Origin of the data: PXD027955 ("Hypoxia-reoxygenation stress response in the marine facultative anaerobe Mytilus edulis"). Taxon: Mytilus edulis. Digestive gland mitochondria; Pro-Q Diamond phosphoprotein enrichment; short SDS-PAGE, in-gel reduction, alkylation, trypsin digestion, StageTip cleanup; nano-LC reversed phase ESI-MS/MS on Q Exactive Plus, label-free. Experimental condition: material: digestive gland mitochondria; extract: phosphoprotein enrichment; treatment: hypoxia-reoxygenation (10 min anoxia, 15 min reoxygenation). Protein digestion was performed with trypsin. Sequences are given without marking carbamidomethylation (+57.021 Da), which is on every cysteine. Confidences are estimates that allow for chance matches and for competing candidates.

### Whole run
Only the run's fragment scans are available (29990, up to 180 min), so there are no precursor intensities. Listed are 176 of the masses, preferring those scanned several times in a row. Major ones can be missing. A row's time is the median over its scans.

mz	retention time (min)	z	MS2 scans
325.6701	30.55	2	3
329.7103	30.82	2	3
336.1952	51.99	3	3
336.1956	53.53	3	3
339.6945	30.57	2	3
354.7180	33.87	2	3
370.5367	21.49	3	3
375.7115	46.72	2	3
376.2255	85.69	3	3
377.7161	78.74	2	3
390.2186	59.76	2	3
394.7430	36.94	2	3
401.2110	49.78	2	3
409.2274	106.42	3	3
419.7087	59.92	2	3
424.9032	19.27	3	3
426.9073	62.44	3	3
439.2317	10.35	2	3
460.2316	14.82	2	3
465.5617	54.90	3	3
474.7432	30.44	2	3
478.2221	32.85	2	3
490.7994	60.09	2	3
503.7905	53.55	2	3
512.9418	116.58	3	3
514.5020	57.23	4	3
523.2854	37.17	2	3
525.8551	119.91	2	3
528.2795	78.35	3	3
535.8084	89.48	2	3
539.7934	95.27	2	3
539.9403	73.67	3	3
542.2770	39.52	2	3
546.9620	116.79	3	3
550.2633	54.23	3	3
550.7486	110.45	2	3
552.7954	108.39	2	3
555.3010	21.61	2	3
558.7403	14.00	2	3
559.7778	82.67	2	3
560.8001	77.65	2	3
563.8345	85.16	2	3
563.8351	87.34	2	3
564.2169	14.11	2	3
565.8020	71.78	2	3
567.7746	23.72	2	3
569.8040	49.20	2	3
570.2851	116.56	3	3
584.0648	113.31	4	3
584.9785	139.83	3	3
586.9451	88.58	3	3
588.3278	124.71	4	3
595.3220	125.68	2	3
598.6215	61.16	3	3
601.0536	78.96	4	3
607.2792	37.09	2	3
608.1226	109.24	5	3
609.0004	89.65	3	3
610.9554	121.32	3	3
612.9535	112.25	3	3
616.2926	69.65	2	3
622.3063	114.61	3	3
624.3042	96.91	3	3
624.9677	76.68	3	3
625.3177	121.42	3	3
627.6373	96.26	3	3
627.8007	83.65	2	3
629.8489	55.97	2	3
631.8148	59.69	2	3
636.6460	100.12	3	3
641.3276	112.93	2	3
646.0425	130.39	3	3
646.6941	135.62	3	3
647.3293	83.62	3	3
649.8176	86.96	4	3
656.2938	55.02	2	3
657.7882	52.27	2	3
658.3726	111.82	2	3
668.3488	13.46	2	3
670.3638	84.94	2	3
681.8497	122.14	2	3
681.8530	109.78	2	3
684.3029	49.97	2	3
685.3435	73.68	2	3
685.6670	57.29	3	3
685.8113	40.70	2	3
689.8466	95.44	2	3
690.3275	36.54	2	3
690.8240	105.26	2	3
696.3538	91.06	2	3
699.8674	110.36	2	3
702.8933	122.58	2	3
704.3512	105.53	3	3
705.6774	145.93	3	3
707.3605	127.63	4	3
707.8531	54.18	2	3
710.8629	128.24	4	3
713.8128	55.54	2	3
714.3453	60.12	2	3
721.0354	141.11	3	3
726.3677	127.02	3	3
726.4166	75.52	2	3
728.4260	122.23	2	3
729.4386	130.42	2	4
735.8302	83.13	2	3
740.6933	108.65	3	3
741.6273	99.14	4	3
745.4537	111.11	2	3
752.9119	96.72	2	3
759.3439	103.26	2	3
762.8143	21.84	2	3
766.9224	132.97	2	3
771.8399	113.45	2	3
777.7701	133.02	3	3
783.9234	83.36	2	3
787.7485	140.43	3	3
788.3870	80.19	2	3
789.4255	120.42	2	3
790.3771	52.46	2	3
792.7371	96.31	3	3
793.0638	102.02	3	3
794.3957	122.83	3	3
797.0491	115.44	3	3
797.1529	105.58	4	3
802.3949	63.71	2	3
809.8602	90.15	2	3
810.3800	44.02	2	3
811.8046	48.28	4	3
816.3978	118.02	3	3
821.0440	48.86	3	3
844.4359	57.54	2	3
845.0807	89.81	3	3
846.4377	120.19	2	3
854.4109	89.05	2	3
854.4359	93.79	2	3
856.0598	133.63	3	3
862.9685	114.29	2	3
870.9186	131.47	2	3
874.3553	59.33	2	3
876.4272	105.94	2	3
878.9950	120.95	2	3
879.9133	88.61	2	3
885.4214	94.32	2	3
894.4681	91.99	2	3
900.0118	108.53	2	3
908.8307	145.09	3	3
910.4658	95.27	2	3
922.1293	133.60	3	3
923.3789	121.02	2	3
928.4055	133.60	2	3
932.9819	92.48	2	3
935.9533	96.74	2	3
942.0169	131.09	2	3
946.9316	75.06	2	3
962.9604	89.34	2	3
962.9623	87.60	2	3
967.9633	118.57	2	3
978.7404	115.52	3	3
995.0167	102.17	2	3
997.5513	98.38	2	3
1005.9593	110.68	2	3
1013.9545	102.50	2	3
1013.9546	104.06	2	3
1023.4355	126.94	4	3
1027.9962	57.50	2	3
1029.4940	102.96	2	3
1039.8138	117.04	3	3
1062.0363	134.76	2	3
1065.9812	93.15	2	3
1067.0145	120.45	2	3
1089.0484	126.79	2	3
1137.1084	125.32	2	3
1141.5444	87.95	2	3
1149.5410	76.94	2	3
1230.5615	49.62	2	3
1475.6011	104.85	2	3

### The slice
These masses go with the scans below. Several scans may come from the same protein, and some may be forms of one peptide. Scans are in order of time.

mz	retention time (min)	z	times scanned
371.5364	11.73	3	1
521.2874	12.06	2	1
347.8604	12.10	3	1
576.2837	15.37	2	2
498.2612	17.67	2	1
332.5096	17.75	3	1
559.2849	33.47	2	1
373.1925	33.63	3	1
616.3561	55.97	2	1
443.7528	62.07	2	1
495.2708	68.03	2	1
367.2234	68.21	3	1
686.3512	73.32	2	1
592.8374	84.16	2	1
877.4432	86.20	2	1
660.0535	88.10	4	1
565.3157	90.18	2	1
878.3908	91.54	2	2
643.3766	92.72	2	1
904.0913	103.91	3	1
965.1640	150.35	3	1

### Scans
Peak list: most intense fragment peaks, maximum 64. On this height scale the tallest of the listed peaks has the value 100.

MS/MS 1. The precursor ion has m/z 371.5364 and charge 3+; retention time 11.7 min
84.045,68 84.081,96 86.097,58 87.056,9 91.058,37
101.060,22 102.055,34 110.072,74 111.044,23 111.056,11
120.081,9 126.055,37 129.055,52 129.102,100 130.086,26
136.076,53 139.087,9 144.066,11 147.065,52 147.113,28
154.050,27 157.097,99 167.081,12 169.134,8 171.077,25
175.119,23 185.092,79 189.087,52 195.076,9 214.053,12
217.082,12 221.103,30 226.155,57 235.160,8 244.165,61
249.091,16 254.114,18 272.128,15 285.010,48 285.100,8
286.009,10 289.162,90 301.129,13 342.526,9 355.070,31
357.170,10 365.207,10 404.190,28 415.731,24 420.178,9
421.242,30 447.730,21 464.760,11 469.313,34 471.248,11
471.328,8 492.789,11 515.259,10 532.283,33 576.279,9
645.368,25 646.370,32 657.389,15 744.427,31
Top hit: SPSPSSTPKPK
ID confidence: near certain, 99%
Close rivals: nothing close
Assigned peaks:
84.045,68[?] 84.081,96[imm K-NH3] 86.097,58[?] 87.056,9[?] 91.058,37[?]
101.060,22[?] 102.055,34[?] 110.072,74[?] 111.044,23[?] 111.056,11[?]
120.081,9[?] 126.055,37[?] 129.055,52[?] 129.102,100[y1-H2O] 130.086,26[y1-NH3]
136.076,53[?] 139.087,9[?] 144.066,11[?] 147.065,52[?] 147.113,28[y1]
154.050,27[?] 157.097,99[a2] 167.081,12[b2-H2O] 169.134,8[?] 171.077,25[?]
175.119,23[?] 185.092,79[b2] 189.087,52[?] 195.076,9[?] 214.053,12[?]
217.082,12[?] 221.103,30[?] 226.155,57[y2-H2O] 235.160,8[y4++] 244.165,61[y2]
249.091,16[?] 254.114,18[b3-H2O] 272.128,15[?] 285.010,48[?] 285.100,8[?]
286.009,10[?] 289.162,90[?] 301.129,13[?] 342.526,9[y10+++] 355.070,31[?]
357.170,10[?] 365.207,10[?] 404.190,28[?] 415.731,24[?] 420.178,9[?]
421.242,30[y8++] 447.730,21[?] 464.760,11[y9++] 469.313,34[y4] 471.248,11[?]
471.328,8[?] 492.789,11[?] 515.259,10[?] 532.283,33[?] 576.279,9[?]
645.368,25[?] 646.370,32[?] 657.389,15[y6] 744.427,31[y7]

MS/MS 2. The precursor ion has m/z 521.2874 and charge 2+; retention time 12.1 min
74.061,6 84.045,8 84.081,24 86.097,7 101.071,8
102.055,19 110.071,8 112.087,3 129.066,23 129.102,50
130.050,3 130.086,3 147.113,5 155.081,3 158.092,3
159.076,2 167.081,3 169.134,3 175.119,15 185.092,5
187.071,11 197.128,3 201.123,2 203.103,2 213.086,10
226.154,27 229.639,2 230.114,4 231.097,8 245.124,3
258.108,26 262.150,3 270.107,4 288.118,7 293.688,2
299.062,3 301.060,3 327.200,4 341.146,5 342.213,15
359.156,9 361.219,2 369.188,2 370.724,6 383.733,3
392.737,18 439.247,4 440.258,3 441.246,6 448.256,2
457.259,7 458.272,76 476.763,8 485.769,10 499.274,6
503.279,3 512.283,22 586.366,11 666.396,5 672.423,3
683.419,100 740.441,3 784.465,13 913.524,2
Top hit: AGETPKPVSR
ID confidence: near certain, 99%
Close rivals: nothing close
Assigned peaks:
74.061,6[imm T] 84.045,8[imm E-H2O] 84.081,24[imm K-NH3] 86.097,7[?] 101.071,8[a2]
102.055,19[imm E] 110.071,8[?] 112.087,3[imm R-NH3] 129.066,23[b2] 129.102,50[?]
130.050,3[?] 130.086,3[?] 147.113,5[?] 155.081,3[?] 158.092,3[y1-NH3]
159.076,2[internal-GE-CO] 167.081,3[?] 169.134,3[internal-PV-CO] 175.119,15[y1] 185.092,5[?]
187.071,11[internal-GE] 197.128,3[internal-PV] 201.123,2[?] 203.103,2[internal-ET-CO] 213.086,10[internal-ET-H2O]
226.154,27[internal-PK] 229.639,2[?] 230.114,4[a3] 231.097,8[internal-ET] 245.124,3[y2-NH3]
258.108,26[b3] 262.150,3[y2] 270.107,4[internal-GET-H2O] 288.118,7[internal-GET] 293.688,2[y5++]
299.062,3[?] 301.060,3[?] 327.200,4[internal-TPK] 341.146,5[b4-H2O] 342.213,15[y6++]
359.156,9[b4] 361.219,2[y3] 369.188,2[?] 370.724,6[?] 383.733,3[y7-H2O++]
392.737,18[y7++] 439.247,4[?] 440.258,3[y4-H2O] 441.246,6[y4-NH3] 448.256,2[y8-H2O++]
457.259,7[y8++] 458.272,76[y4] 476.763,8[y9-H2O++] 485.769,10[y9++] 499.274,6[?]
503.279,3[?] 512.283,22[p-H2O++] 586.366,11[y5] 666.396,5[y6-NH3] 672.423,3[?]
683.419,100[y6] 740.441,3[?] 784.465,13[y7] 913.524,2[?]

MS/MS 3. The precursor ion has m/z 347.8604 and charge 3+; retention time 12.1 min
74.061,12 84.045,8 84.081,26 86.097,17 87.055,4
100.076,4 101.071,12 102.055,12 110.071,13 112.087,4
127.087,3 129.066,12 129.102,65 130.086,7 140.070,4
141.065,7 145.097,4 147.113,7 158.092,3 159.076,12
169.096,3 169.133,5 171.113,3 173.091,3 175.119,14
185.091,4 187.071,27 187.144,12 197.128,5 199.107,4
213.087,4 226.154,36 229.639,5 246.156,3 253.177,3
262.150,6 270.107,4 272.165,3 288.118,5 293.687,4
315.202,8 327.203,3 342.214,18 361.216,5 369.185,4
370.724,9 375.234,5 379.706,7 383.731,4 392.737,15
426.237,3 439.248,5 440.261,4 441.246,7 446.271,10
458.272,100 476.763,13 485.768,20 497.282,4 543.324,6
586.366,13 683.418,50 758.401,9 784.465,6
Same neutral mass as scan 2, in a different charge state and at about the same time. Shared peaks include that scan's y4, y5, y5++, y6, y6++, y7, y7++ and y9++.
Top hit: AGETPKPVSR
ID confidence: near certain, 99%
Close rivals: nothing close
Assigned peaks:
74.061,12[imm T] 84.045,8[imm E-H2O] 84.081,26[imm K-NH3] 86.097,17[?] 87.055,4[?]
100.076,4[?] 101.071,12[a2] 102.055,12[imm E] 110.071,13[?] 112.087,4[imm R-NH3]
127.087,3[?] 129.066,12[b2] 129.102,65[?] 130.086,7[?] 140.070,4[?]
141.065,7[?] 145.097,4[?] 147.113,7[?] 158.092,3[y1-NH3] 159.076,12[internal-GE-CO]
169.096,3[?] 169.133,5[internal-PV-CO] 171.113,3[internal-TP-CO] 173.091,3[?] 175.119,14[y1]
185.091,4[?] 187.071,27[internal-GE] 187.144,12[?] 197.128,5[internal-PV] 199.107,4[internal-TP]
213.087,4[?] 226.154,36[internal-PK] 229.639,5[y4++] 246.156,3[?] 253.177,3[?]
262.150,6[y2] 270.107,4[internal-GET-H2O] 272.165,3[?] 288.118,5[internal-GET] 293.687,4[y5++]
315.202,8[?] 327.203,3[internal-TPK] 342.214,18[y6++] 361.216,5[y3] 369.185,4[?]
370.724,9[?] 375.234,5[?] 379.706,7[?] 383.731,4[y7-H2O++] 392.737,15[y7++]
426.237,3[?] 439.248,5[?] 440.261,4[y4-H2O] 441.246,7[y4-NH3] 446.271,10[?]
458.272,100[y4] 476.763,13[y9-H2O++] 485.768,20[y9++] 497.282,4[?] 543.324,6[?]
586.366,13[y5] 683.418,50[y6] 758.401,9[?] 784.465,6[y7]
Likely also present: RPDKPASLR/3 at m/z 347.20, with b3 369.185, y3 375.234, y4 446.271, b4 497.282, y5 543.324

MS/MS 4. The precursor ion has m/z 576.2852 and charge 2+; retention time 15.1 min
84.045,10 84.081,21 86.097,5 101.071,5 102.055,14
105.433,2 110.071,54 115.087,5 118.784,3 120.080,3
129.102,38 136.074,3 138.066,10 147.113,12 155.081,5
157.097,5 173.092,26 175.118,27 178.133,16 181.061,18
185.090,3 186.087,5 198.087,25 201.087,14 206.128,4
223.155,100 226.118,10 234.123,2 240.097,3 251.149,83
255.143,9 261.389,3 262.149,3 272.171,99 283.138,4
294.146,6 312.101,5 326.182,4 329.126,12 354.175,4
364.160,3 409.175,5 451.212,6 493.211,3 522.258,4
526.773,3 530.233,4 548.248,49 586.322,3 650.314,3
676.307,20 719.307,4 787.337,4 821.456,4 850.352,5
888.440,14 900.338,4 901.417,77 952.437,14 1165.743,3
Top hit: HLPQGAPSGCK
ID confidence: near certain, 99%
Close rivals: nothing close
Assigned peaks:
84.045,10[imm Q-NH3] 84.081,21[imm K-NH3] 86.097,5[imm L/I] 101.071,5[imm Q] 102.055,14[?]
105.433,2[?] 110.071,54[imm H] 115.087,5[?] 118.784,3[?] 120.080,3[?]
129.102,38[y1-H2O] 136.074,3[?] 138.066,10[?] 147.113,12[y1] 155.081,5[?]
157.097,5[internal-PS-CO] 173.092,26[?] 175.118,27[?] 178.133,16[?] 181.061,18[?]
185.090,3[internal-PS] 186.087,5[internal-QG] 198.087,25[?] 201.087,14[?] 206.128,4[?]
223.155,100[a2] 226.118,10[internal-PQ] 234.123,2[?] 240.097,3[?] 251.149,83[b2]
255.143,9[?] 261.389,3[?] 262.149,3[?] 272.171,99[?] 283.138,4[internal-PQG]
294.146,6[b6-NH3++] 312.101,5[?] 326.182,4[?] 329.126,12[?] 354.175,4[internal-PQGA]
364.160,3[y3] 409.175,5[?] 451.212,6[y9++] 493.211,3[?] 522.258,4[?]
526.773,3[?] 530.233,4[y5-H2O] 548.248,49[y5] 586.322,3[?] 650.314,3[?]
676.307,20[y7] 719.307,4[?] 787.337,4[y8-NH3] 821.456,4[?] 850.352,5[?]
888.440,14[?] 900.338,4[?] 901.417,77[y9] 952.437,14[?] 1165.743,3[?]

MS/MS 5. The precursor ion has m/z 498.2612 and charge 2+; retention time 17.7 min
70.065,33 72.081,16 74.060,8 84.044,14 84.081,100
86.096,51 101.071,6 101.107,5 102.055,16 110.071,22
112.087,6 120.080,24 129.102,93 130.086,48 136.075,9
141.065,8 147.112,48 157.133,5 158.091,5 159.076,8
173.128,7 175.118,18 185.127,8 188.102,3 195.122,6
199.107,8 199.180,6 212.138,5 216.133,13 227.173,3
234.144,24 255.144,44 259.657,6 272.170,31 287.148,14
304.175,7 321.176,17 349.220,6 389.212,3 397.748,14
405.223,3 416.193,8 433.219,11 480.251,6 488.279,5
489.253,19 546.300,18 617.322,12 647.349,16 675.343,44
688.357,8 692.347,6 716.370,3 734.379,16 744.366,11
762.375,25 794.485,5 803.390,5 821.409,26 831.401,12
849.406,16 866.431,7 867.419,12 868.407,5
Top hit: FREIESSK
ID confidence: near certain, 99%
Close rivals: nothing close
Assigned peaks:
70.065,33[?] 72.081,16[?] 74.060,8[?] 84.044,14[imm E-H2O] 84.081,100[imm K-NH3]
86.096,51[imm L/I] 101.071,6[?] 101.107,5[imm K] 102.055,16[imm E] 110.071,22[?]
112.087,6[imm R-NH3] 120.080,24[imm F] 129.102,93[y1-H2O] 130.086,48[y1-NH3] 136.075,9[?]
141.065,8[?] 147.112,48[y1] 157.133,5[?] 158.091,5[?] 159.076,8[?]
173.128,7[?] 175.118,18[?] 185.127,8[?] 188.102,3[?] 195.122,6[?]
199.107,8[?] 199.180,6[?] 212.138,5[?] 216.133,13[y2-H2O] 227.173,3[?]
234.144,24[y2] 255.144,44[?] 259.657,6[?] 272.170,31[?] 287.148,14[b2-NH3]
304.175,7[b2] 321.176,17[y3] 349.220,6[?] 389.212,3[?] 397.748,14[?]
405.223,3[a3] 416.193,8[b3-NH3] 433.219,11[b3] 480.251,6[?] 488.279,5[?]
489.253,19[p-H2O++] 546.300,18[b4] 617.322,12[?] 647.349,16[a5] 675.343,44[b5]
688.357,8[?] 692.347,6[y6] 716.370,3[?] 734.379,16[a6] 744.366,11[b6-H2O]
762.375,25[b6] 794.485,5[?] 803.390,5[?] 821.409,26[a7] 831.401,12[b7-H2O]
849.406,16[b7] 866.431,7[?] 867.419,12[?] 868.407,5[?]

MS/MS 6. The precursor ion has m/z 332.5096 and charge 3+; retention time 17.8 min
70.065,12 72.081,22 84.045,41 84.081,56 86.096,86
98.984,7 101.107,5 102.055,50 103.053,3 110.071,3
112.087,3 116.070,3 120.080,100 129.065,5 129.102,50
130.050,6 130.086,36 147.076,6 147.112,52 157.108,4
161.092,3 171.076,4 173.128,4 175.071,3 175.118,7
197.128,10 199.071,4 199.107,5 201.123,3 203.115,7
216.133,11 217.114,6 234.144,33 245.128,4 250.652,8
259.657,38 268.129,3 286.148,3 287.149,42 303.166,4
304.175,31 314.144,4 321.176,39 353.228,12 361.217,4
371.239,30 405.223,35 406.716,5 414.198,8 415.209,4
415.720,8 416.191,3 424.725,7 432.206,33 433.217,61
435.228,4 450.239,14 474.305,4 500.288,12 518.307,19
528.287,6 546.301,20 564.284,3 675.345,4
Same neutral mass as scan 5, in a different charge state and at about the same time. Shared peaks include scan 5's b2, b3, b4, b5, y1, y2 and y3.
Top hit: FREIESSK
ID confidence: near certain, 99%
Close rivals: nothing close
Assigned peaks:
70.065,12[?] 72.081,22[?] 84.045,41[imm E-H2O] 84.081,56[imm K-NH3] 86.096,86[imm L/I]
98.984,7[?] 101.107,5[imm K] 102.055,50[imm E] 103.053,3[?] 110.071,3[?]
112.087,3[imm R-NH3] 116.070,3[?] 120.080,100[imm F] 129.065,5[?] 129.102,50[y1-H2O]
130.050,6[?] 130.086,36[y1-NH3] 147.076,6[internal-SS-CO] 147.112,52[y1] 157.108,4[?]
161.092,3[y3++] 171.076,4[?] 173.128,4[?] 175.071,3[internal-SS] 175.118,7[?]
197.128,10[?] 199.071,4[?] 199.107,5[?] 201.123,3[?] 203.115,7[?]
216.133,11[y2-H2O] 217.114,6[b3++] 234.144,33[y2] 245.128,4[?] 250.652,8[?]
259.657,38[?] 268.129,3[?] 286.148,3[internal-RE] 287.149,42[b2-NH3] 303.166,4[y3-H2O]
304.175,31[b2] 314.144,4[?] 321.176,39[y3] 353.228,12[?] 361.217,4[?]
371.239,30[?] 405.223,35[a3] 406.716,5[?] 414.198,8[?] 415.209,4[b3-H2O]
415.720,8[y7-H2O++] 416.191,3[b3-NH3] 424.725,7[y7++] 432.206,33[y4-H2O] 433.217,61[b3]
435.228,4[?] 450.239,14[?] 474.305,4[?] 500.288,12[?] 518.307,19[a4]
528.287,6[b4-H2O] 546.301,20[b4] 564.284,3[?] 675.345,4[b5]

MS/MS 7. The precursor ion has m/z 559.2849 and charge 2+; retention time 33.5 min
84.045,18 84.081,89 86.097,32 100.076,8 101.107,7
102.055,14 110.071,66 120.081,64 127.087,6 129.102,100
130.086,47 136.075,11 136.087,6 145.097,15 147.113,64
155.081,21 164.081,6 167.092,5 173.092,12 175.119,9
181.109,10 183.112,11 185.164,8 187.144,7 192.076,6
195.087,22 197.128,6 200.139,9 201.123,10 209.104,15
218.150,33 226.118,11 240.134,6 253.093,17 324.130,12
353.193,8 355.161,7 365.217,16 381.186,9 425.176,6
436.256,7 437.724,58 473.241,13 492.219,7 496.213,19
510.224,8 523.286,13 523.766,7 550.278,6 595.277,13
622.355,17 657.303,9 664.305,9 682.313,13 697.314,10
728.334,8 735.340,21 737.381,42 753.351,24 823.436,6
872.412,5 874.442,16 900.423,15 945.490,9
Top hit: ATAHDVSAFAK
ID confidence: near certain, 99%
Close rivals: nothing close
Assigned peaks:
84.045,18[?] 84.081,89[imm K-NH3] 86.097,32[?] 100.076,8[?] 101.107,7[imm K]
102.055,14[?] 110.071,66[imm H] 120.081,64[imm F] 127.087,6[?] 129.102,100[y1-H2O]
130.086,47[y1-NH3] 136.075,11[?] 136.087,6[?] 145.097,15[a2] 147.113,64[y1]
155.081,21[b2-H2O] 164.081,6[?] 167.092,5[?] 173.092,12[b2] 175.119,9[?]
181.109,10[internal-AH-CO] 183.112,11[?] 185.164,8[?] 187.144,7[?] 192.076,6[?]
195.087,22[?] 197.128,6[?] 200.139,9[y2-H2O] 201.123,10[y2-NH3] 209.104,15[internal-AH]
218.150,33[y2] 226.118,11[b3-H2O] 240.134,6[?] 253.093,17[internal-HD] 324.130,12[internal-AHD]
353.193,8[a4] 355.161,7[?] 365.217,16[y3] 381.186,9[b4] 425.176,6[internal-TAHD]
436.256,7[y4] 437.724,58[y8++] 473.241,13[y9++] 492.219,7[?] 496.213,19[b5]
510.224,8[?] 523.286,13[y5] 523.766,7[y10++] 550.278,6[p-H2O++] 595.277,13[b6]
622.355,17[y6] 657.303,9[?] 664.305,9[b7-H2O] 682.313,13[b7] 697.314,10[?]
728.334,8[?] 735.340,21[b8-H2O] 737.381,42[y7] 753.351,24[b8] 823.436,6[?]
872.412,5[?] 874.442,16[y8] 900.423,15[b9] 945.490,9[?]

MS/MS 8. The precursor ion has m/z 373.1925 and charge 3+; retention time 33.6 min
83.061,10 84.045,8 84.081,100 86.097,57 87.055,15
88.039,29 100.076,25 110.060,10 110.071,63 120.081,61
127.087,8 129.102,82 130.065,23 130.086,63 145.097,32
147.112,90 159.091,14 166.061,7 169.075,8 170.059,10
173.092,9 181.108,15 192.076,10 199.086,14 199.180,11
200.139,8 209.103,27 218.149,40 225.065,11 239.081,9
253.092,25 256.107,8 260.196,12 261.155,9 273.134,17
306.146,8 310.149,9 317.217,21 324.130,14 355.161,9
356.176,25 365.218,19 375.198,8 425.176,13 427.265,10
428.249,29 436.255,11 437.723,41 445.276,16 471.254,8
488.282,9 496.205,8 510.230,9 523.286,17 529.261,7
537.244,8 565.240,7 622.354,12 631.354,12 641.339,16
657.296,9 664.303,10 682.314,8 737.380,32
The same neutral mass as scan 7, at another charge and at about the same time. The peaks in common include that scan's y1, y2, y3, y4, y5, y6, y7 and y8++.
Top hit: ATAHDVSAFAK
ID confidence: near certain, 99%
Close rivals: nothing close
Assigned peaks:
83.061,10[?] 84.045,8[?] 84.081,100[imm K-NH3] 86.097,57[?] 87.055,15[?]
88.039,29[imm D] 100.076,25[?] 110.060,10[?] 110.071,63[imm H] 120.081,61[imm F]
127.087,8[?] 129.102,82[y1-H2O] 130.065,23[?] 130.086,63[y1-NH3] 145.097,32[a2]
147.112,90[y1] 159.091,14[?] 166.061,7[?] 169.075,8[?] 170.059,10[?]
173.092,9[b2] 181.108,15[?] 192.076,10[?] 199.086,14[?] 199.180,11[?]
200.139,8[y2-H2O] 209.103,27[?] 218.149,40[y2] 225.065,11[?] 239.081,9[?]
253.092,25[?] 256.107,8[?] 260.196,12[?] 261.155,9[?] 273.134,17[?]
306.146,8[internal-SAF] 310.149,9[internal-TAH] 317.217,21[?] 324.130,14[internal-AHD] 355.161,9[?]
356.176,25[?] 365.218,19[y3] 375.198,8[?] 425.176,13[internal-TAHD] 427.265,10[?]
428.249,29[?] 436.255,11[y4] 437.723,41[y8++] 445.276,16[?] 471.254,8[?]
488.282,9[?] 496.205,8[?] 510.230,9[?] 523.286,17[y5] 529.261,7[?]
537.244,8[?] 565.240,7[?] 622.354,12[y6] 631.354,12[?] 641.339,16[?]
657.296,9[?] 664.303,10[b7-H2O] 682.314,8[b7] 737.380,32[y7]

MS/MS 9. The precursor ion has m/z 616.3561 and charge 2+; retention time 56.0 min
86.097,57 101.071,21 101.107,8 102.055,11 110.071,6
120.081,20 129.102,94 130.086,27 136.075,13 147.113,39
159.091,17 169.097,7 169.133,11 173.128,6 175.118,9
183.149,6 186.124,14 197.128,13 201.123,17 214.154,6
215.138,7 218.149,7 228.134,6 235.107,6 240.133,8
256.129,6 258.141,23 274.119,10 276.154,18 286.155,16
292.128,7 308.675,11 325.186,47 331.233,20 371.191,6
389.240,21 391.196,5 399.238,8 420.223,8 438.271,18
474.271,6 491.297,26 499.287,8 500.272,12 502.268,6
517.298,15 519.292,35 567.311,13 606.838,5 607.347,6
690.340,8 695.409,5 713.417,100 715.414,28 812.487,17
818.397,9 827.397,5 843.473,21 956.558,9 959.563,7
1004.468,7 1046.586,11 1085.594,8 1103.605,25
Top hit: KGSFVPVQLEK
ID confidence: near certain, 99%
Close rivals: nothing close
Assigned peaks:
86.097,57[imm L/I] 101.071,21[imm Q] 101.107,8[a1] 102.055,11[imm E] 110.071,6[?]
120.081,20[imm F] 129.102,94[y1-H2O] 130.086,27[y1-NH3] 136.075,13[?] 147.113,39[y1]
159.091,17[?] 169.097,7[b2-NH3] 169.133,11[internal-VP-CO] 173.128,6[?] 175.118,9[?]
183.149,6[?] 186.124,14[b2] 197.128,13[internal-VP] 201.123,17[?] 214.154,6[?]
215.138,7[?] 218.149,7[?] 228.134,6[internal-VQ] 235.107,6[internal-SF] 240.133,8[?]
256.129,6[b3-NH3] 258.141,23[y2-H2O] 274.119,10[internal-GSF-H2O] 276.154,18[y2] 286.155,16[?]
292.128,7[internal-GSF] 308.675,11[b6++] 325.186,47[internal-PVQ] 331.233,20[?] 371.191,6[internal-QLE]
389.240,21[y3] 391.196,5[internal-GSFV] 399.238,8[?] 420.223,8[b4] 438.271,18[internal-PVQL]
474.271,6[?] 491.297,26[a5] 499.287,8[y4-H2O] 500.272,12[y4-NH3] 502.268,6[b5-NH3]
517.298,15[y4] 519.292,35[b5] 567.311,13[internal-PVQLE] 606.838,5[?] 607.347,6[p-H2O++]
690.340,8[?] 695.409,5[y6-H2O] 713.417,100[y6] 715.414,28[b7] 812.487,17[y7]
818.397,9[?] 827.397,5[?] 843.473,21[b8] 956.558,9[b9] 959.563,7[y8]
1004.468,7[?] 1046.586,11[y9] 1085.594,8[b10] 1103.605,25[y10]

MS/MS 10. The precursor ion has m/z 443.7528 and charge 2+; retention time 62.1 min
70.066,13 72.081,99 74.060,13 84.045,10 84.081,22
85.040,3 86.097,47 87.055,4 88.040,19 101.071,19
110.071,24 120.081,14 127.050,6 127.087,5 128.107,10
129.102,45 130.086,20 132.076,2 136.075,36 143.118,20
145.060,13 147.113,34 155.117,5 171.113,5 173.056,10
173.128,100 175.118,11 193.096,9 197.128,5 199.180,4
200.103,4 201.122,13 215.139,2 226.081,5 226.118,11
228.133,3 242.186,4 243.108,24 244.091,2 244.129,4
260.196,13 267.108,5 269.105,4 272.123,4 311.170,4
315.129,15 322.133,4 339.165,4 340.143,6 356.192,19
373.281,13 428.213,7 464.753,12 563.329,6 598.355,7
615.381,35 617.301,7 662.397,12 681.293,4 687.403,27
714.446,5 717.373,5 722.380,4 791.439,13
Top hit: DGVNQLLK
ID confidence: near certain, 99%
Close rivals: nothing close
Assigned peaks:
70.066,13[?] 72.081,99[imm V] 74.060,13[?] 84.045,10[imm Q-NH3] 84.081,22[imm K-NH3]
85.040,3[?] 86.097,47[imm L/I] 87.055,4[imm N] 88.040,19[a1] 101.071,19[imm Q]
110.071,24[?] 120.081,14[?] 127.050,6[?] 127.087,5[?] 128.107,10[?]
129.102,45[y1-H2O] 130.086,20[y1-NH3] 132.076,2[?] 136.075,36[?] 143.118,20[?]
145.060,13[a2] 147.113,34[y1] 155.117,5[?] 171.113,5[?] 173.056,10[b2]
173.128,100[?] 175.118,11[?] 193.096,9[?] 197.128,5[?] 199.180,4[?]
200.103,4[?] 201.122,13[?] 215.139,2[?] 226.081,5[?] 226.118,11[?]
228.133,3[?] 242.186,4[y2-H2O] 243.108,24[?] 244.091,2[?] 244.129,4[a3]
260.196,13[y2] 267.108,5[?] 269.105,4[?] 272.123,4[b3] 311.170,4[?]
315.129,15[?] 322.133,4[?] 339.165,4[?] 340.143,6[?] 356.192,19[internal-NQL]
373.281,13[y3] 428.213,7[?] 464.753,12[?] 563.329,6[?] 598.355,7[y5-NH3]
615.381,35[y5] 617.301,7[?] 662.397,12[?] 681.293,4[?] 687.403,27[?]
714.446,5[y6] 717.373,5[?] 722.380,4[b7-H2O] 791.439,13[?]

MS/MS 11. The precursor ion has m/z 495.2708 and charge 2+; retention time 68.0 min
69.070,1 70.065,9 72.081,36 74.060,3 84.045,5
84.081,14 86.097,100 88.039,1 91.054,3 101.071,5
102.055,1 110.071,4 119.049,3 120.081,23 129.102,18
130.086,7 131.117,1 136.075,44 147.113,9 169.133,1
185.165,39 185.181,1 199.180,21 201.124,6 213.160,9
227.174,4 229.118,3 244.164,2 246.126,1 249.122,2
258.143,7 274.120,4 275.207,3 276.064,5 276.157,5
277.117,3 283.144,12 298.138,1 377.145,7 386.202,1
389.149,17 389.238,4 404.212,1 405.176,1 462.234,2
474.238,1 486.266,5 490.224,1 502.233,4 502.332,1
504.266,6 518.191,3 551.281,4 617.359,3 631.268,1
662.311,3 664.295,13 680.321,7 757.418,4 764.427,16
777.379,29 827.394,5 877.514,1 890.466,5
Top hit: VILCDLEK
ID confidence: near certain, 98%
Close rivals: nothing close
Assigned peaks:
69.070,1[?] 70.065,9[?] 72.081,36[imm V] 74.060,3[?] 84.045,5[imm E-H2O]
84.081,14[imm K-NH3] 86.097,100[imm L/I] 88.039,1[imm D] 91.054,3[?] 101.071,5[?]
102.055,1[imm E] 110.071,4[?] 119.049,3[?] 120.081,23[?] 129.102,18[y1-H2O]
130.086,7[y1-NH3] 131.117,1[?] 136.075,44[?] 147.113,9[y1] 169.133,1[?]
185.165,39[a2] 185.181,1[?] 199.180,21[internal-IL-CO] 201.124,6[internal-DL-CO] 213.160,9[b2]
227.174,4[internal-IL] 229.118,3[internal-DL] 244.164,2[?] 246.126,1[internal-LC-CO] 249.122,2[?]
258.143,7[y2-H2O] 274.120,4[internal-LC] 275.207,3[?] 276.064,5[internal-CD] 276.157,5[y2]
277.117,3[?] 283.144,12[?] 298.138,1[?] 377.145,7[?] 386.202,1[?]
389.149,17[internal-LCD] 389.238,4[y3] 404.212,1[?] 405.176,1[?] 462.234,2[?]
474.238,1[?] 486.266,5[?] 490.224,1[?] 502.233,4[internal-ILCD] 502.332,1[?]
504.266,6[y4] 518.191,3[internal-CDLE] 551.281,4[?] 617.359,3[?] 631.268,1[?]
662.311,3[?] 664.295,13[y5] 680.321,7[?] 757.418,4[?] 764.427,16[?]
777.379,29[y6] 827.394,5[?] 877.514,1[?] 890.466,5[y7]
Likely also present: YFEFQEK/2 at m/z 495.73, with y3 404.212, y4 551.281, y5 680.321, y6 827.394

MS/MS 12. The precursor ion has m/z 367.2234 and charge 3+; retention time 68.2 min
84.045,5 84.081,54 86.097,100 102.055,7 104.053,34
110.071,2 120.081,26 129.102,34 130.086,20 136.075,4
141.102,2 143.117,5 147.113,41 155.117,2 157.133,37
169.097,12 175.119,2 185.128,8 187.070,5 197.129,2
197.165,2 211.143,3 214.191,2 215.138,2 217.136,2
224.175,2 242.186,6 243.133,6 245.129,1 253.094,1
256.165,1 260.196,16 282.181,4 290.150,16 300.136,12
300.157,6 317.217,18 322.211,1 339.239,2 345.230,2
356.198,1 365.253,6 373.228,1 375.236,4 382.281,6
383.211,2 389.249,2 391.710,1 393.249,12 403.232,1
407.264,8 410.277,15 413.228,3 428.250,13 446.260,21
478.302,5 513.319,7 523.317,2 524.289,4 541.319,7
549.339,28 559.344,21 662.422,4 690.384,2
Top hit: KLPAMLEGIK
ID confidence: near certain, 99%
Close rivals: nothing close
Assigned peaks:
84.045,5[imm E-H2O] 84.081,54[imm K-NH3] 86.097,100[imm L/I] 102.055,7[imm E] 104.053,34[imm M]
110.071,2[?] 120.081,26[?] 129.102,34[y1-H2O] 130.086,20[y1-NH3] 136.075,4[?]
141.102,2[internal-PA-CO] 143.117,5[?] 147.113,41[y1] 155.117,2[?] 157.133,37[?]
169.097,12[internal-PA] 175.119,2[?] 185.128,8[?] 187.070,5[internal-EG] 197.129,2[b4-NH3++]
197.165,2[?] 211.143,3[internal-LP] 214.191,2[a2] 215.138,2[internal-LE-CO] 217.136,2[internal-ML-CO]
224.175,2[b2-H2O] 242.186,6[b2] 243.133,6[internal-LE] 245.129,1[internal-ML] 253.094,1[?]
256.165,1[?] 260.196,16[y2] 282.181,4[internal-LPA] 290.150,16[?] 300.136,12[internal-PAM]
300.157,6[internal-LEG] 317.217,18[y3] 322.211,1[b3-NH3] 339.239,2[b3] 345.230,2[?]
356.198,1[?] 365.253,6[?] 373.228,1[?] 375.236,4[?] 382.281,6[a4]
383.211,2[?] 389.249,2[?] 391.710,1[?] 393.249,12[b4-NH3] 403.232,1[?]
407.264,8[?] 410.277,15[b4] 413.228,3[?] 428.250,13[y4-H2O] 446.260,21[y4]
478.302,5[?] 513.319,7[a5] 523.317,2[?] 524.289,4[b5-NH3] 541.319,7[b5]
549.339,28[?] 559.344,21[y5] 662.422,4[?] 690.384,2[y6]

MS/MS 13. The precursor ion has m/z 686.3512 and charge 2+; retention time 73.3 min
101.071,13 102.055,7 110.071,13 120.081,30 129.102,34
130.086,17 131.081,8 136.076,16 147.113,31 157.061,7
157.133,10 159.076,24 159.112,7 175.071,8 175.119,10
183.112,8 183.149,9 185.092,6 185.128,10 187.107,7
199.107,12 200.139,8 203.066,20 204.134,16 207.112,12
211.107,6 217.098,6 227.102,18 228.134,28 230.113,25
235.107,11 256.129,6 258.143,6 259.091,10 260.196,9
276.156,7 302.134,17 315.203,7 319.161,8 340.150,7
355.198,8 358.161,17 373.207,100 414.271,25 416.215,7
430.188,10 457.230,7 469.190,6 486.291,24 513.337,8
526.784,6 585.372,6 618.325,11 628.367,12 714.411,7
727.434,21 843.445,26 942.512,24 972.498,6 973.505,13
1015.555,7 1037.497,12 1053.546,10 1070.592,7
Top hit: SDVQVEEVLPEK
ID confidence: near certain, 99%
Close rivals: nothing close
Assigned peaks:
101.071,13[imm Q] 102.055,7[imm E] 110.071,13[?] 120.081,30[?] 129.102,34[y1-H2O]
130.086,17[y1-NH3] 131.081,8[?] 136.076,16[?] 147.113,31[y1] 157.061,7[?]
157.133,10[?] 159.076,24[?] 159.112,7[?] 175.071,8[a2] 175.119,10[?]
183.112,8[?] 183.149,9[?] 185.092,6[?] 185.128,10[?] 187.107,7[?]
199.107,12[?] 200.139,8[?] 203.066,20[b2] 204.134,16[?] 207.112,12[?]
211.107,6[?] 217.098,6[?] 227.102,18[?] 228.134,28[?] 230.113,25[?]
235.107,11[?] 256.129,6[?] 258.143,6[y2-H2O] 259.091,10[?] 260.196,9[?]
276.156,7[y2] 302.134,17[b3] 315.203,7[?] 319.161,8[?] 340.150,7[internal-VEE-H2O]
355.198,8[y3-H2O] 358.161,17[internal-VEE] 373.207,100[y3] 414.271,25[?] 416.215,7[?]
430.188,10[b4] 457.230,7[internal-VEEV] 469.190,6[?] 486.291,24[y4] 513.337,8[?]
526.784,6[y9-H2O++] 585.372,6[?] 618.325,11[?] 628.367,12[?] 714.411,7[?]
727.434,21[?] 843.445,26[y7] 942.512,24[y8] 972.498,6[?] 973.505,13[?]
1015.555,7[?] 1037.497,12[?] 1053.546,10[y9-NH3] 1070.592,7[?]

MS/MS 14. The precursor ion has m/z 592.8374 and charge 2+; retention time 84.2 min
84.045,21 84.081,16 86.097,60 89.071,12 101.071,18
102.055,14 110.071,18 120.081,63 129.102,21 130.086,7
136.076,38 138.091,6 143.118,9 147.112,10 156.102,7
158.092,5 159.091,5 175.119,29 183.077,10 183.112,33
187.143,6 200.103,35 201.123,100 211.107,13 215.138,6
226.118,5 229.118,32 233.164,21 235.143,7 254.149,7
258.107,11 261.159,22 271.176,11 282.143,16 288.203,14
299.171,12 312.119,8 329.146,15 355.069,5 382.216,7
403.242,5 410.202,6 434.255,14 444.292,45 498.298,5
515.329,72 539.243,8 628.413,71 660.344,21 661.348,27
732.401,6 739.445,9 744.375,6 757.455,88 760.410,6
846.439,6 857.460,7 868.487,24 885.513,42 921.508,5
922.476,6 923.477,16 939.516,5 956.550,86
Top hit: EVAQELAGVIR
ID confidence: near certain, 99%
Close rivals: nothing close
Assigned peaks:
84.045,21[imm E-H2O] 84.081,16[?] 86.097,60[imm L/I] 89.071,12[?] 101.071,18[imm Q]
102.055,14[a1] 110.071,18[?] 120.081,63[?] 129.102,21[?] 130.086,7[?]
136.076,38[?] 138.091,6[?] 143.118,9[?] 147.112,10[?] 156.102,7[?]
158.092,5[y1-NH3] 159.091,5[?] 175.119,29[y1] 183.077,10[?] 183.112,33[?]
187.143,6[?] 200.103,35[internal-AQ] 201.123,100[a2] 211.107,13[b2-H2O] 215.138,6[?]
226.118,5[?] 229.118,32[b2] 233.164,21[?] 235.143,7[?] 254.149,7[?]
258.107,11[internal-QE] 261.159,22[?] 271.176,11[y2-NH3] 282.143,16[b3-H2O] 288.203,14[y2]
299.171,12[internal-VAQ] 312.119,8[?] 329.146,15[internal-AQE] 355.069,5[?] 382.216,7[?]
403.242,5[?] 410.202,6[b4-H2O] 434.255,14[y8-H2O++] 444.292,45[y4] 498.298,5[y5-NH3]
515.329,72[y5] 539.243,8[b5-H2O] 628.413,71[y6] 660.344,21[?] 661.348,27[?]
732.401,6[?] 739.445,9[y7-H2O] 744.375,6[?] 757.455,88[y7] 760.410,6[?]
846.439,6[?] 857.460,7[?] 868.487,24[y8-NH3] 885.513,42[y8] 921.508,5[?]
922.476,6[?] 923.477,16[?] 939.516,5[y9-NH3] 956.550,86[y9]

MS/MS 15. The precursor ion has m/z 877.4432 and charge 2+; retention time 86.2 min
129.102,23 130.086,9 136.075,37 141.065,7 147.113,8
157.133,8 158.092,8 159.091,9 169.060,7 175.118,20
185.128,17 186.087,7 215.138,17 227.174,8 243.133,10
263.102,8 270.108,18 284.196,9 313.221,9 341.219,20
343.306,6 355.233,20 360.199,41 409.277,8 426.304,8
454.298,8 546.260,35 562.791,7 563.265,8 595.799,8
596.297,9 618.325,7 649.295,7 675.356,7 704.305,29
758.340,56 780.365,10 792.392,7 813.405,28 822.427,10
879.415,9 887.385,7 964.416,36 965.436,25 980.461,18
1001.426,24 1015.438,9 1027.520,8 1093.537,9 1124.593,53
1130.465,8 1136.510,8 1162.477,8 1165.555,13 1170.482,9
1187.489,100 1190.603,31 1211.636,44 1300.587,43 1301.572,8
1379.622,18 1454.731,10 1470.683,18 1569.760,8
Top hit: LAVGLIGENEPDADGQR
ID confidence: near certain, 99%
Close rivals: nothing close
Assigned peaks:
129.102,23[?] 130.086,9[?] 136.075,37[?] 141.065,7[?] 147.113,8[?]
157.133,8[a2] 158.092,8[y1-NH3] 159.091,9[?] 169.060,7[?] 175.118,20[y1]
185.128,17[b2] 186.087,7[internal-GQ] 215.138,17[?] 227.174,8[internal-LI] 243.133,10[?]
263.102,8[?] 270.108,18[?] 284.196,9[b3] 313.221,9[a4] 341.219,20[b4]
343.306,6[?] 355.233,20[?] 360.199,41[y3] 409.277,8[?] 426.304,8[a5]
454.298,8[b5] 546.260,35[y5] 562.791,7[?] 563.265,8[?] 595.799,8[?]
596.297,9[?] 618.325,7[?] 649.295,7[?] 675.356,7[?] 704.305,29[?]
758.340,56[y7] 780.365,10[?] 792.392,7[?] 813.405,28[?] 822.427,10[?]
879.415,9[?] 887.385,7[y8] 964.416,36[?] 965.436,25[?] 980.461,18[?]
1001.426,24[y9] 1015.438,9[?] 1027.520,8[?] 1093.537,9[?] 1124.593,53[?]
1130.465,8[y10] 1136.510,8[?] 1162.477,8[?] 1165.555,13[?] 1170.482,9[?]
1187.489,100[y11] 1190.603,31[b12-H2O] 1211.636,44[?] 1300.587,43[?] 1301.572,8[?]
1379.622,18[?] 1454.731,10[?] 1470.683,18[y14] 1569.760,8[y15]

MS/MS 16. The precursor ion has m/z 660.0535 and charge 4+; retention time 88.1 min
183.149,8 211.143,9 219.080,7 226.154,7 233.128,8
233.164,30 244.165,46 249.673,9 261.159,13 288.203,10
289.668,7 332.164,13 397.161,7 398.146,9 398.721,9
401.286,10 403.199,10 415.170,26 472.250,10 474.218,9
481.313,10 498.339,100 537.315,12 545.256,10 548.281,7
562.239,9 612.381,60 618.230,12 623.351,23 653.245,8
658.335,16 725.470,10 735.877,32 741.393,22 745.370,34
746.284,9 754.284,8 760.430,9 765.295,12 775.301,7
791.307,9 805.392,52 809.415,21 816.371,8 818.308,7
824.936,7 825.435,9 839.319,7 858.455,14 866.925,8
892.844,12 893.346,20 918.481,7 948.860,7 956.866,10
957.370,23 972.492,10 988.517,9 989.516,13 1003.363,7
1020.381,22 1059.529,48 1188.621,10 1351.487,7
Top hit: YNHFNDGGDFGCREDQINPLLR
ID confidence: near certain, 99%
Close rivals: nothing close
Assigned peaks:
183.149,8[?] 211.143,9[?] 219.080,7[?] 226.154,7[?] 233.128,8[?]
233.164,30[?] 244.165,46[?] 249.673,9[y4++] 261.159,13[?] 288.203,10[y2]
289.668,7[?] 332.164,13[?] 397.161,7[b3-H2O] 398.146,9[b3-NH3] 398.721,9[?]
401.286,10[y3] 403.199,10[?] 415.170,26[b3] 472.250,10[?] 474.218,9[?]
481.313,10[y4-NH3] 498.339,100[y4] 537.315,12[?] 545.256,10[?] 548.281,7[?]
562.239,9[b4] 612.381,60[y5] 618.230,12[?] 623.351,23[?] 653.245,8[?]
658.335,16[?] 725.470,10[y6] 735.877,32[y12++] 741.393,22[?] 745.370,34[?]
746.284,9[?] 754.284,8[?] 760.430,9[?] 765.295,12[?] 775.301,7[?]
791.307,9[b6] 805.392,52[?] 809.415,21[y13++] 816.371,8[?] 818.308,7[?]
824.936,7[?] 825.435,9[?] 839.319,7[?] 858.455,14[?] 866.925,8[y14++]
892.844,12[b15++] 893.346,20[b15++ iso1] 918.481,7[?] 948.860,7[?] 956.866,10[b16++]
957.370,23[?] 972.492,10[?] 988.517,9[?] 989.516,13[?] 1003.363,7[?]
1020.381,22[b9] 1059.529,48[?] 1188.621,10[?] 1351.487,7[?]

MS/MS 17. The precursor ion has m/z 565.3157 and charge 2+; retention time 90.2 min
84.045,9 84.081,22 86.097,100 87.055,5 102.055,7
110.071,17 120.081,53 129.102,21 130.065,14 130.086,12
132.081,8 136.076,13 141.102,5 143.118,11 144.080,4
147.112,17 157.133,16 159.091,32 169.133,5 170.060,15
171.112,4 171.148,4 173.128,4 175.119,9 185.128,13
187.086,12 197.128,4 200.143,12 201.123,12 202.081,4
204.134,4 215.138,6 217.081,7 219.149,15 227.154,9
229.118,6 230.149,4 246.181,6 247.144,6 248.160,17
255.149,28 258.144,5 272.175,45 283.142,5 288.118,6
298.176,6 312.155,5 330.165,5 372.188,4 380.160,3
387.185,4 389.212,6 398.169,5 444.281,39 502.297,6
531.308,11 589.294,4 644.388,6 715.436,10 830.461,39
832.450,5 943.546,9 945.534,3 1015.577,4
Top hit: WIDALSPVTK
ID confidence: near certain, 99%
Close rivals: nothing close
Assigned peaks:
84.045,9[?] 84.081,22[imm K-NH3] 86.097,100[imm L/I] 87.055,5[?] 102.055,7[?]
110.071,17[?] 120.081,53[?] 129.102,21[y1-H2O] 130.065,14[?] 130.086,12[y1-NH3]
132.081,8[?] 136.076,13[?] 141.102,5[?] 143.118,11[?] 144.080,4[?]
147.112,17[y1] 157.133,16[internal-AL-CO] 159.091,32[imm W] 169.133,5[internal-PV-CO] 170.060,15[?]
171.112,4[?] 171.148,4[?] 173.128,4[internal-LS-CO] 175.119,9[?] 185.128,13[internal-AL]
187.086,12[?] 197.128,4[internal-PV] 200.143,12[?] 201.123,12[internal-LS] 202.081,4[?]
204.134,4[?] 215.138,6[?] 217.081,7[?] 219.149,15[?] 227.154,9[?]
229.118,6[internal-ID] 230.149,4[y2-H2O] 246.181,6[?] 247.144,6[?] 248.160,17[y2]
255.149,28[?] 258.144,5[?] 272.175,45[a2] 283.142,5[?] 288.118,6[?]
298.176,6[internal-LSP] 312.155,5[?] 330.165,5[?] 372.188,4[?] 380.160,3[?]
387.185,4[internal-DALS] 389.212,6[?] 398.169,5[?] 444.281,39[y4] 502.297,6[?]
531.308,11[y5] 589.294,4[?] 644.388,6[?] 715.436,10[y7] 830.461,39[y8]
832.450,5[?] 943.546,9[y9] 945.534,3[?] 1015.577,4[?]

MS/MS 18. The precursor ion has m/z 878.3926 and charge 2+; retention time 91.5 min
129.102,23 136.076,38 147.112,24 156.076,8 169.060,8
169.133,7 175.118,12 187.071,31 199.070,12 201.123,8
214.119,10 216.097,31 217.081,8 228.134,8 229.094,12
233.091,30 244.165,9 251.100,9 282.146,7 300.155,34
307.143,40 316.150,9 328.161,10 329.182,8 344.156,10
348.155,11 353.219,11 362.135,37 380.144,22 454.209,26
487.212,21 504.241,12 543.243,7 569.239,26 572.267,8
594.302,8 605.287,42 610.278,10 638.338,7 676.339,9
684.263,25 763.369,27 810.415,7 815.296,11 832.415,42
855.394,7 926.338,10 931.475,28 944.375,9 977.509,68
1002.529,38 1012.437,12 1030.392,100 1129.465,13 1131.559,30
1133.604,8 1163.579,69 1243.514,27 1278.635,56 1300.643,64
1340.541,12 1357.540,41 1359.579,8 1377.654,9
Top hit: EGLVNNVSQMDDFCK
ID confidence: very likely, 90%
Close rivals: nothing close
Assigned peaks:
129.102,23[y1-H2O] 136.076,38[?] 147.112,24[y1] 156.076,8[?] 169.060,8[b2-H2O]
169.133,7[?] 175.118,12[?] 187.071,31[b2] 199.070,12[?] 201.123,8[?]
214.119,10[?] 216.097,31[?] 217.081,8[?] 228.134,8[?] 229.094,12[?]
233.091,30[?] 244.165,9[?] 251.100,9[?] 282.146,7[b3-H2O] 300.155,34[b3]
307.143,40[y2] 316.150,9[?] 328.161,10[internal-VNN] 329.182,8[?] 344.156,10[?]
348.155,11[?] 353.219,11[?] 362.135,37[?] 380.144,22[?] 454.209,26[y3]
487.212,21[?] 504.241,12[?] 543.243,7[?] 569.239,26[y4] 572.267,8[?]
594.302,8[?] 605.287,42[?] 610.278,10[b6-NH3] 638.338,7[?] 676.339,9[?]
684.263,25[y5] 763.369,27[?] 810.415,7[?] 815.296,11[y6] 832.415,42[?]
855.394,7[?] 926.338,10[y7-NH3] 931.475,28[?] 944.375,9[?] 977.509,68[?]
1002.529,38[?] 1012.437,12[?] 1030.392,100[y8] 1129.465,13[y9] 1131.559,30[?]
1133.604,8[?] 1163.579,69[?] 1243.514,27[y10] 1278.635,56[?] 1300.643,64[?]
1340.541,12[?] 1357.540,41[y11] 1359.579,8[?] 1377.654,9[?]

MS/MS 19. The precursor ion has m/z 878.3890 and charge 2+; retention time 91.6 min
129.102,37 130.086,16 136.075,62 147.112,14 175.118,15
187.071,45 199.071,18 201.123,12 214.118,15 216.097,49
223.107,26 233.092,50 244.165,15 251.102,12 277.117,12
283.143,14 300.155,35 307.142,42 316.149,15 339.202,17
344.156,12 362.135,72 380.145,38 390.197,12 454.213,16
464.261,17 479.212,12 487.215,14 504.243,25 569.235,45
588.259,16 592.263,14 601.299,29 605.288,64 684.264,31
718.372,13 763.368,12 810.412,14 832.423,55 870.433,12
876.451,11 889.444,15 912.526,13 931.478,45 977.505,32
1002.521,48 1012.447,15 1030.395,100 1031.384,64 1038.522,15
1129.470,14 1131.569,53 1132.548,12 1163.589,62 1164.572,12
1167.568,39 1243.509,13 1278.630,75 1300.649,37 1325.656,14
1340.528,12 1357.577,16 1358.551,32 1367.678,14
The same precursor as scan 18 and at about the same time. Shared peaks include that scan's y1, y2, y3, y4, y5, y8, y9 and y10.
Top hit: EGLVNNVSQMDDFCK
ID confidence: near certain, 99%
Close rivals: nothing close
Assigned peaks:
129.102,37[y1-H2O] 130.086,16[y1-NH3] 136.075,62[?] 147.112,14[y1] 175.118,15[?]
187.071,45[b2] 199.071,18[?] 201.123,12[?] 214.118,15[?] 216.097,49[?]
223.107,26[?] 233.092,50[?] 244.165,15[?] 251.102,12[?] 277.117,12[?]
283.143,14[?] 300.155,35[b3] 307.142,42[y2] 316.149,15[?] 339.202,17[?]
344.156,12[?] 362.135,72[?] 380.145,38[?] 390.197,12[?] 454.213,16[y3]
464.261,17[?] 479.212,12[?] 487.215,14[?] 504.243,25[?] 569.235,45[y4]
588.259,16[?] 592.263,14[?] 601.299,29[?] 605.288,64[?] 684.264,31[y5]
718.372,13[?] 763.368,12[?] 810.412,14[?] 832.423,55[?] 870.433,12[?]
876.451,11[?] 889.444,15[?] 912.526,13[?] 931.478,45[?] 977.505,32[?]
1002.521,48[?] 1012.447,15[?] 1030.395,100[y8] 1031.384,64[?] 1038.522,15[?]
1129.470,14[y9] 1131.569,53[?] 1132.548,12[?] 1163.589,62[?] 1164.572,12[?]
1167.568,39[?] 1243.509,13[y10] 1278.630,75[?] 1300.649,37[?] 1325.656,14[?]
1340.528,12[y11-NH3] 1357.577,16[?] 1358.551,32[?] 1367.678,14[?]

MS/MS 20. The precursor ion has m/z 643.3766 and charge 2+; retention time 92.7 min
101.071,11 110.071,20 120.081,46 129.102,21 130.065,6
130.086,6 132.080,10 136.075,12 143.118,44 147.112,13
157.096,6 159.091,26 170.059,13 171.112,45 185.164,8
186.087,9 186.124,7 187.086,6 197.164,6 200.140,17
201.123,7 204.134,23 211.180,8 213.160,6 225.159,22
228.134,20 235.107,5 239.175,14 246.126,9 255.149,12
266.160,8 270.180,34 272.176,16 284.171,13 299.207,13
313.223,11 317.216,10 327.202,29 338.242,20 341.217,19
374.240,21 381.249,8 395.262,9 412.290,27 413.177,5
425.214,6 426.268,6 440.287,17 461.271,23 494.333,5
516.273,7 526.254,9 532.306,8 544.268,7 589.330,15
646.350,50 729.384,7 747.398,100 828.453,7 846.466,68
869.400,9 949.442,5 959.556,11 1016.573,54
Top hit: GLVGLVTGGASGLGK
ID confidence: near certain, 99%
Close rivals: nothing close
Assigned peaks:
101.071,11[?] 110.071,20[?] 120.081,46[?] 129.102,21[y1-H2O] 130.065,6[?]
130.086,6[y1-NH3] 132.080,10[?] 136.075,12[?] 143.118,44[a2] 147.112,13[y1]
157.096,6[internal-VG] 159.091,26[?] 170.059,13[?] 171.112,45[b2] 185.164,8[internal-LV-CO]
186.087,9[internal-GGA] 186.124,7[y2-H2O] 187.086,6[?] 197.164,6[?] 200.140,17[?]
201.123,7[internal-VT] 204.134,23[y2] 211.180,8[?] 213.160,6[internal-LV] 225.159,22[?]
228.134,20[internal-GLG] 235.107,5[?] 239.175,14[?] 246.126,9[?] 255.149,12[?]
266.160,8[?] 270.180,34[b3] 272.176,16[?] 284.171,13[?] 299.207,13[y3-H2O]
313.223,11[?] 317.216,10[y3] 327.202,29[b4] 338.242,20[?] 341.217,19[?]
374.240,21[y4] 381.249,8[?] 395.262,9[?] 412.290,27[a5] 413.177,5[?]
425.214,6[?] 426.268,6[?] 440.287,17[b5] 461.271,23[y5] 494.333,5[?]
516.273,7[?] 526.254,9[?] 532.306,8[y6] 544.268,7[?] 589.330,15[y7]
646.350,50[y8] 729.384,7[y9-H2O] 747.398,100[y9] 828.453,7[y10-H2O] 846.466,68[y10]
869.400,9[?] 949.442,5[?] 959.556,11[y11] 1016.573,54[y12]

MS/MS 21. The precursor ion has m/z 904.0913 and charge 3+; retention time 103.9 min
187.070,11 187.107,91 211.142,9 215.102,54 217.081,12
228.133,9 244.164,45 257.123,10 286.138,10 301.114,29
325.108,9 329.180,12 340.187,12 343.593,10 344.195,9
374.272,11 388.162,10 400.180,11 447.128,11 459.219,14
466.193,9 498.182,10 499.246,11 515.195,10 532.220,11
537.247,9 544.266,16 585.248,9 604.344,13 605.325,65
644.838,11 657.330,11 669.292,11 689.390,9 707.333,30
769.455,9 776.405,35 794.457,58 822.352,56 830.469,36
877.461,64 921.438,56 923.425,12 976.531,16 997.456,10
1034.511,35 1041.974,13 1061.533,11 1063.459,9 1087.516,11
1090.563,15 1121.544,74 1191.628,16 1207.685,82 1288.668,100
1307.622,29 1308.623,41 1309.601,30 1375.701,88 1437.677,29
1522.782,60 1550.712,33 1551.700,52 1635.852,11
Top hit: DVADNLGDN(deam)CIFSPTNVTSEADVKK
ID confidence: likely, 75%
Close rivals: DVADN(deam)LGDNCIFSPTNVTSEADVKK (long shot, 5%); DVADNLGDNCIFSPTNVTSEADVKK picked at isotope +1 (long shot, 5%)
The 1 Da shift has two readings: isotope or deamidation.
Assigned peaks, taking the likeliest candidate:
187.070,11[?] 187.107,91[a2] 211.142,9[?] 215.102,54[b2] 217.081,12[?]
228.133,9[?] 244.164,45[?] 257.123,10[?] 286.138,10[b3] 301.114,29[internal-ADN]
325.108,9[?] 329.180,12[?] 340.187,12[?] 343.593,10[?] 344.195,9[?]
374.272,11[y3] 388.162,10[?] 400.180,11[internal-VADN] 447.128,11[?] 459.219,14[?]
466.193,9[?] 498.182,10[b5-NH3] 499.246,11[?] 515.195,10[?] 532.220,11[?]
537.247,9[?] 544.266,16[?] 585.248,9[?] 604.344,13[?] 605.325,65[?]
644.838,11[y12++] 657.330,11[?] 669.292,11[?] 689.390,9[y6] 707.333,30[?]
769.455,9[?] 776.405,35[y7] 794.457,58[?] 822.352,56[?] 830.469,36[?]
877.461,64[y8] 921.438,56[?] 923.425,12[?] 976.531,16[y9] 997.456,10[?]
1034.511,35[?] 1041.974,13[y19++] 1061.533,11[?] 1063.459,9[?] 1087.516,11[?]
1090.563,15[y10] 1121.544,74[?] 1191.628,16[y11] 1207.685,82[?] 1288.668,100[y12]
1307.622,29[?] 1308.623,41[?] 1309.601,30[?] 1375.701,88[y13] 1437.677,29[?]
1522.782,60[y14] 1550.712,33[?] 1551.700,52[?] 1635.852,11[y15]

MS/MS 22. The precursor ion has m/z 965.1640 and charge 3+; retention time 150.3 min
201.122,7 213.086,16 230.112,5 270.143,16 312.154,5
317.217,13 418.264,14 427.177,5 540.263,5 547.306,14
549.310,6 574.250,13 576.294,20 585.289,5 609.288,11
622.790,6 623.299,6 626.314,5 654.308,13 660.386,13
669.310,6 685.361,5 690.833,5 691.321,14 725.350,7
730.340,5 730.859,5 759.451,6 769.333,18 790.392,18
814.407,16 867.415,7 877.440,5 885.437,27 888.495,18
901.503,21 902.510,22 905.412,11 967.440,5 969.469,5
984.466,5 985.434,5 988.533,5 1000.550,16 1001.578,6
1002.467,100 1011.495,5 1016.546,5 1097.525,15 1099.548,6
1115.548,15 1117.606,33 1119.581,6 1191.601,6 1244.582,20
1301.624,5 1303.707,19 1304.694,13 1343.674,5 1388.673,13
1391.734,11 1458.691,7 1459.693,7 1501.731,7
Top hit: ISSLNAQEIAHQVLSWLPDVDNLDSK picked at isotope +1
ID confidence: very likely, 90%
Close rivals: nothing close
Assigned peaks:
201.122,7[b2] 213.086,16[?] 230.112,5[?] 270.143,16[b3-H2O] 312.154,5[internal-PDV]
317.217,13[?] 418.264,14[?] 427.177,5[internal-PDVD] 540.263,5[?] 547.306,14[?]
549.310,6[?] 574.250,13[?] 576.294,20[y5] 585.289,5[?] 609.288,11[?]
622.790,6[?] 623.299,6[?] 626.314,5[?] 654.308,13[internal-PDVDNL] 660.386,13[?]
669.310,6[?] 685.361,5[?] 690.833,5[?] 691.321,14[y6] 725.350,7[?]
730.340,5[?] 730.859,5[?] 759.451,6[?] 769.333,18[?] 790.392,18[y7]
814.407,16[?] 867.415,7[?] 877.440,5[?] 885.437,27[?] 888.495,18[?]
901.503,21[?] 902.510,22[?] 905.412,11[y8] 967.440,5[?] 969.469,5[?]
984.466,5[y9-H2O] 985.434,5[y9-NH3] 988.533,5[?] 1000.550,16[?] 1001.578,6[?]
1002.467,100[y9] 1011.495,5[?] 1016.546,5[?] 1097.525,15[y10-H2O] 1099.548,6[?]
1115.548,15[y10] 1117.606,33[?] 1119.581,6[?] 1191.601,6[?] 1244.582,20[?]
1301.624,5[y11] 1303.707,19[?] 1304.694,13[?] 1343.674,5[?] 1388.673,13[y12]
1391.734,11[b13] 1458.691,7[?] 1459.693,7[?] 1501.731,7[y13]

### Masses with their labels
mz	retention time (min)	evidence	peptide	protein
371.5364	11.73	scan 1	SPSPSSTPKPK	LIM zinc-binding domain-containing protein (A0A8S3VFX6)
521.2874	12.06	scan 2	AGETPKPVSR	LIM zinc-binding domain-containing protein (A0A8S3VFX6)
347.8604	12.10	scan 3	AGETPKPVSR	LIM zinc-binding domain-containing protein (A0A8S3VFX6)
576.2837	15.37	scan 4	HLPQGAPSGCK	NGEF (A0A8S3S4E4)
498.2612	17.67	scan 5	FREIESSK	LIM zinc-binding domain-containing protein (A0A8S3VFX6)
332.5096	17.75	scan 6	FREIESSK	LIM zinc-binding domain-containing protein (A0A8S3VFX6)
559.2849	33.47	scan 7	ATAHDVSAFAK	a variant or close relative of DNAJC10 (A0A8S3TVC8)
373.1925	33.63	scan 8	ATAHDVSAFAK	a variant or close relative of DNAJC10 (A0A8S3TVC8)
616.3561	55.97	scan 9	KGSFVPVQLEK	LIM zinc-binding domain-containing protein (A0A8S3VFX6)
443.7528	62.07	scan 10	DGVNQLLK	GIF (A0A8S3S0R7)
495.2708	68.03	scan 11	VILCDLEK	3-hydroxyacyl-CoA dehydrogenase type-2 (A0A8S3SHT2)
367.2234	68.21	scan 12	KLPAMLEGIK	DNAJC10 (A0A8S3TVC8)
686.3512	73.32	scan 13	SDVQVEEVLPEK	LIM zinc-binding domain-containing protein (A0A8S3VFX6)
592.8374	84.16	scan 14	EVAQELAGVIR	a variant or close relative of DNAJC10 (A0A8S3TVC8)
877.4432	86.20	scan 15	LAVGLIGENEPDADGQR	3-hydroxyacyl-CoA dehydrogenase type-2 (A0A8S3SHT2)
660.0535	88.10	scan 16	YNHFNDGGDFGCREDQINPLLR	Large ribosomal subunit protein uL30 (A0A8S3TYC4)
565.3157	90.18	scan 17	WIDALSPVTK	NGEF (A0A8S3S4E4)
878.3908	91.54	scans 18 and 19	EGLVNNVSQMDDFCK	Ras-related protein Rab (A0A8S3VDL1)
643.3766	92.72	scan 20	GLVGLVTGGASGLGK	3-hydroxyacyl-CoA dehydrogenase type-2 (A0A8S3SHT2)
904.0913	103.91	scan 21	DVADNLGDN(deam)CIFSPTNVTSEADVKK (uncertain)	3-hydroxyacyl-CoA dehydrogenase type-2 (A0A8S3SHT2)
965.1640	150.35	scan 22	ISSLNAQEIAHQVLSWLPDVDNLDSK picked at isotope +1	DNAJC10 (A0A8S3TVC8)

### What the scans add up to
- Scans 1, 2, 3, 5, 6, 9 and 13: 5 peptides of LIM zinc-binding domain-containing protein (MEDL_68102, A0A8S3VFX6). These scans cover residues 337-348, 358-376, 619-628 and 655-665 of its 750 residues.
- Scans 4 and 17: 2 peptides of NGEF (MEDL_27258, A0A8S3S4E4). These scans cover residues 1485-1495 and 1526-1535 of its 1638 residues.
- Scans 7, 8, 12, 14 and 22: 4 peptides of DNAJC10 (MEDL_47764, A0A8S3TVC8) or of its close relatives.
- Scans 11, 15, 20 and 21: 4 peptides of 3-hydroxyacyl-CoA dehydrogenase type-2 (MEDL_30138, A0A8S3SHT2). These scans cover residues 8-22, 35-42, 47-71 and 129-145 of its 259 residues.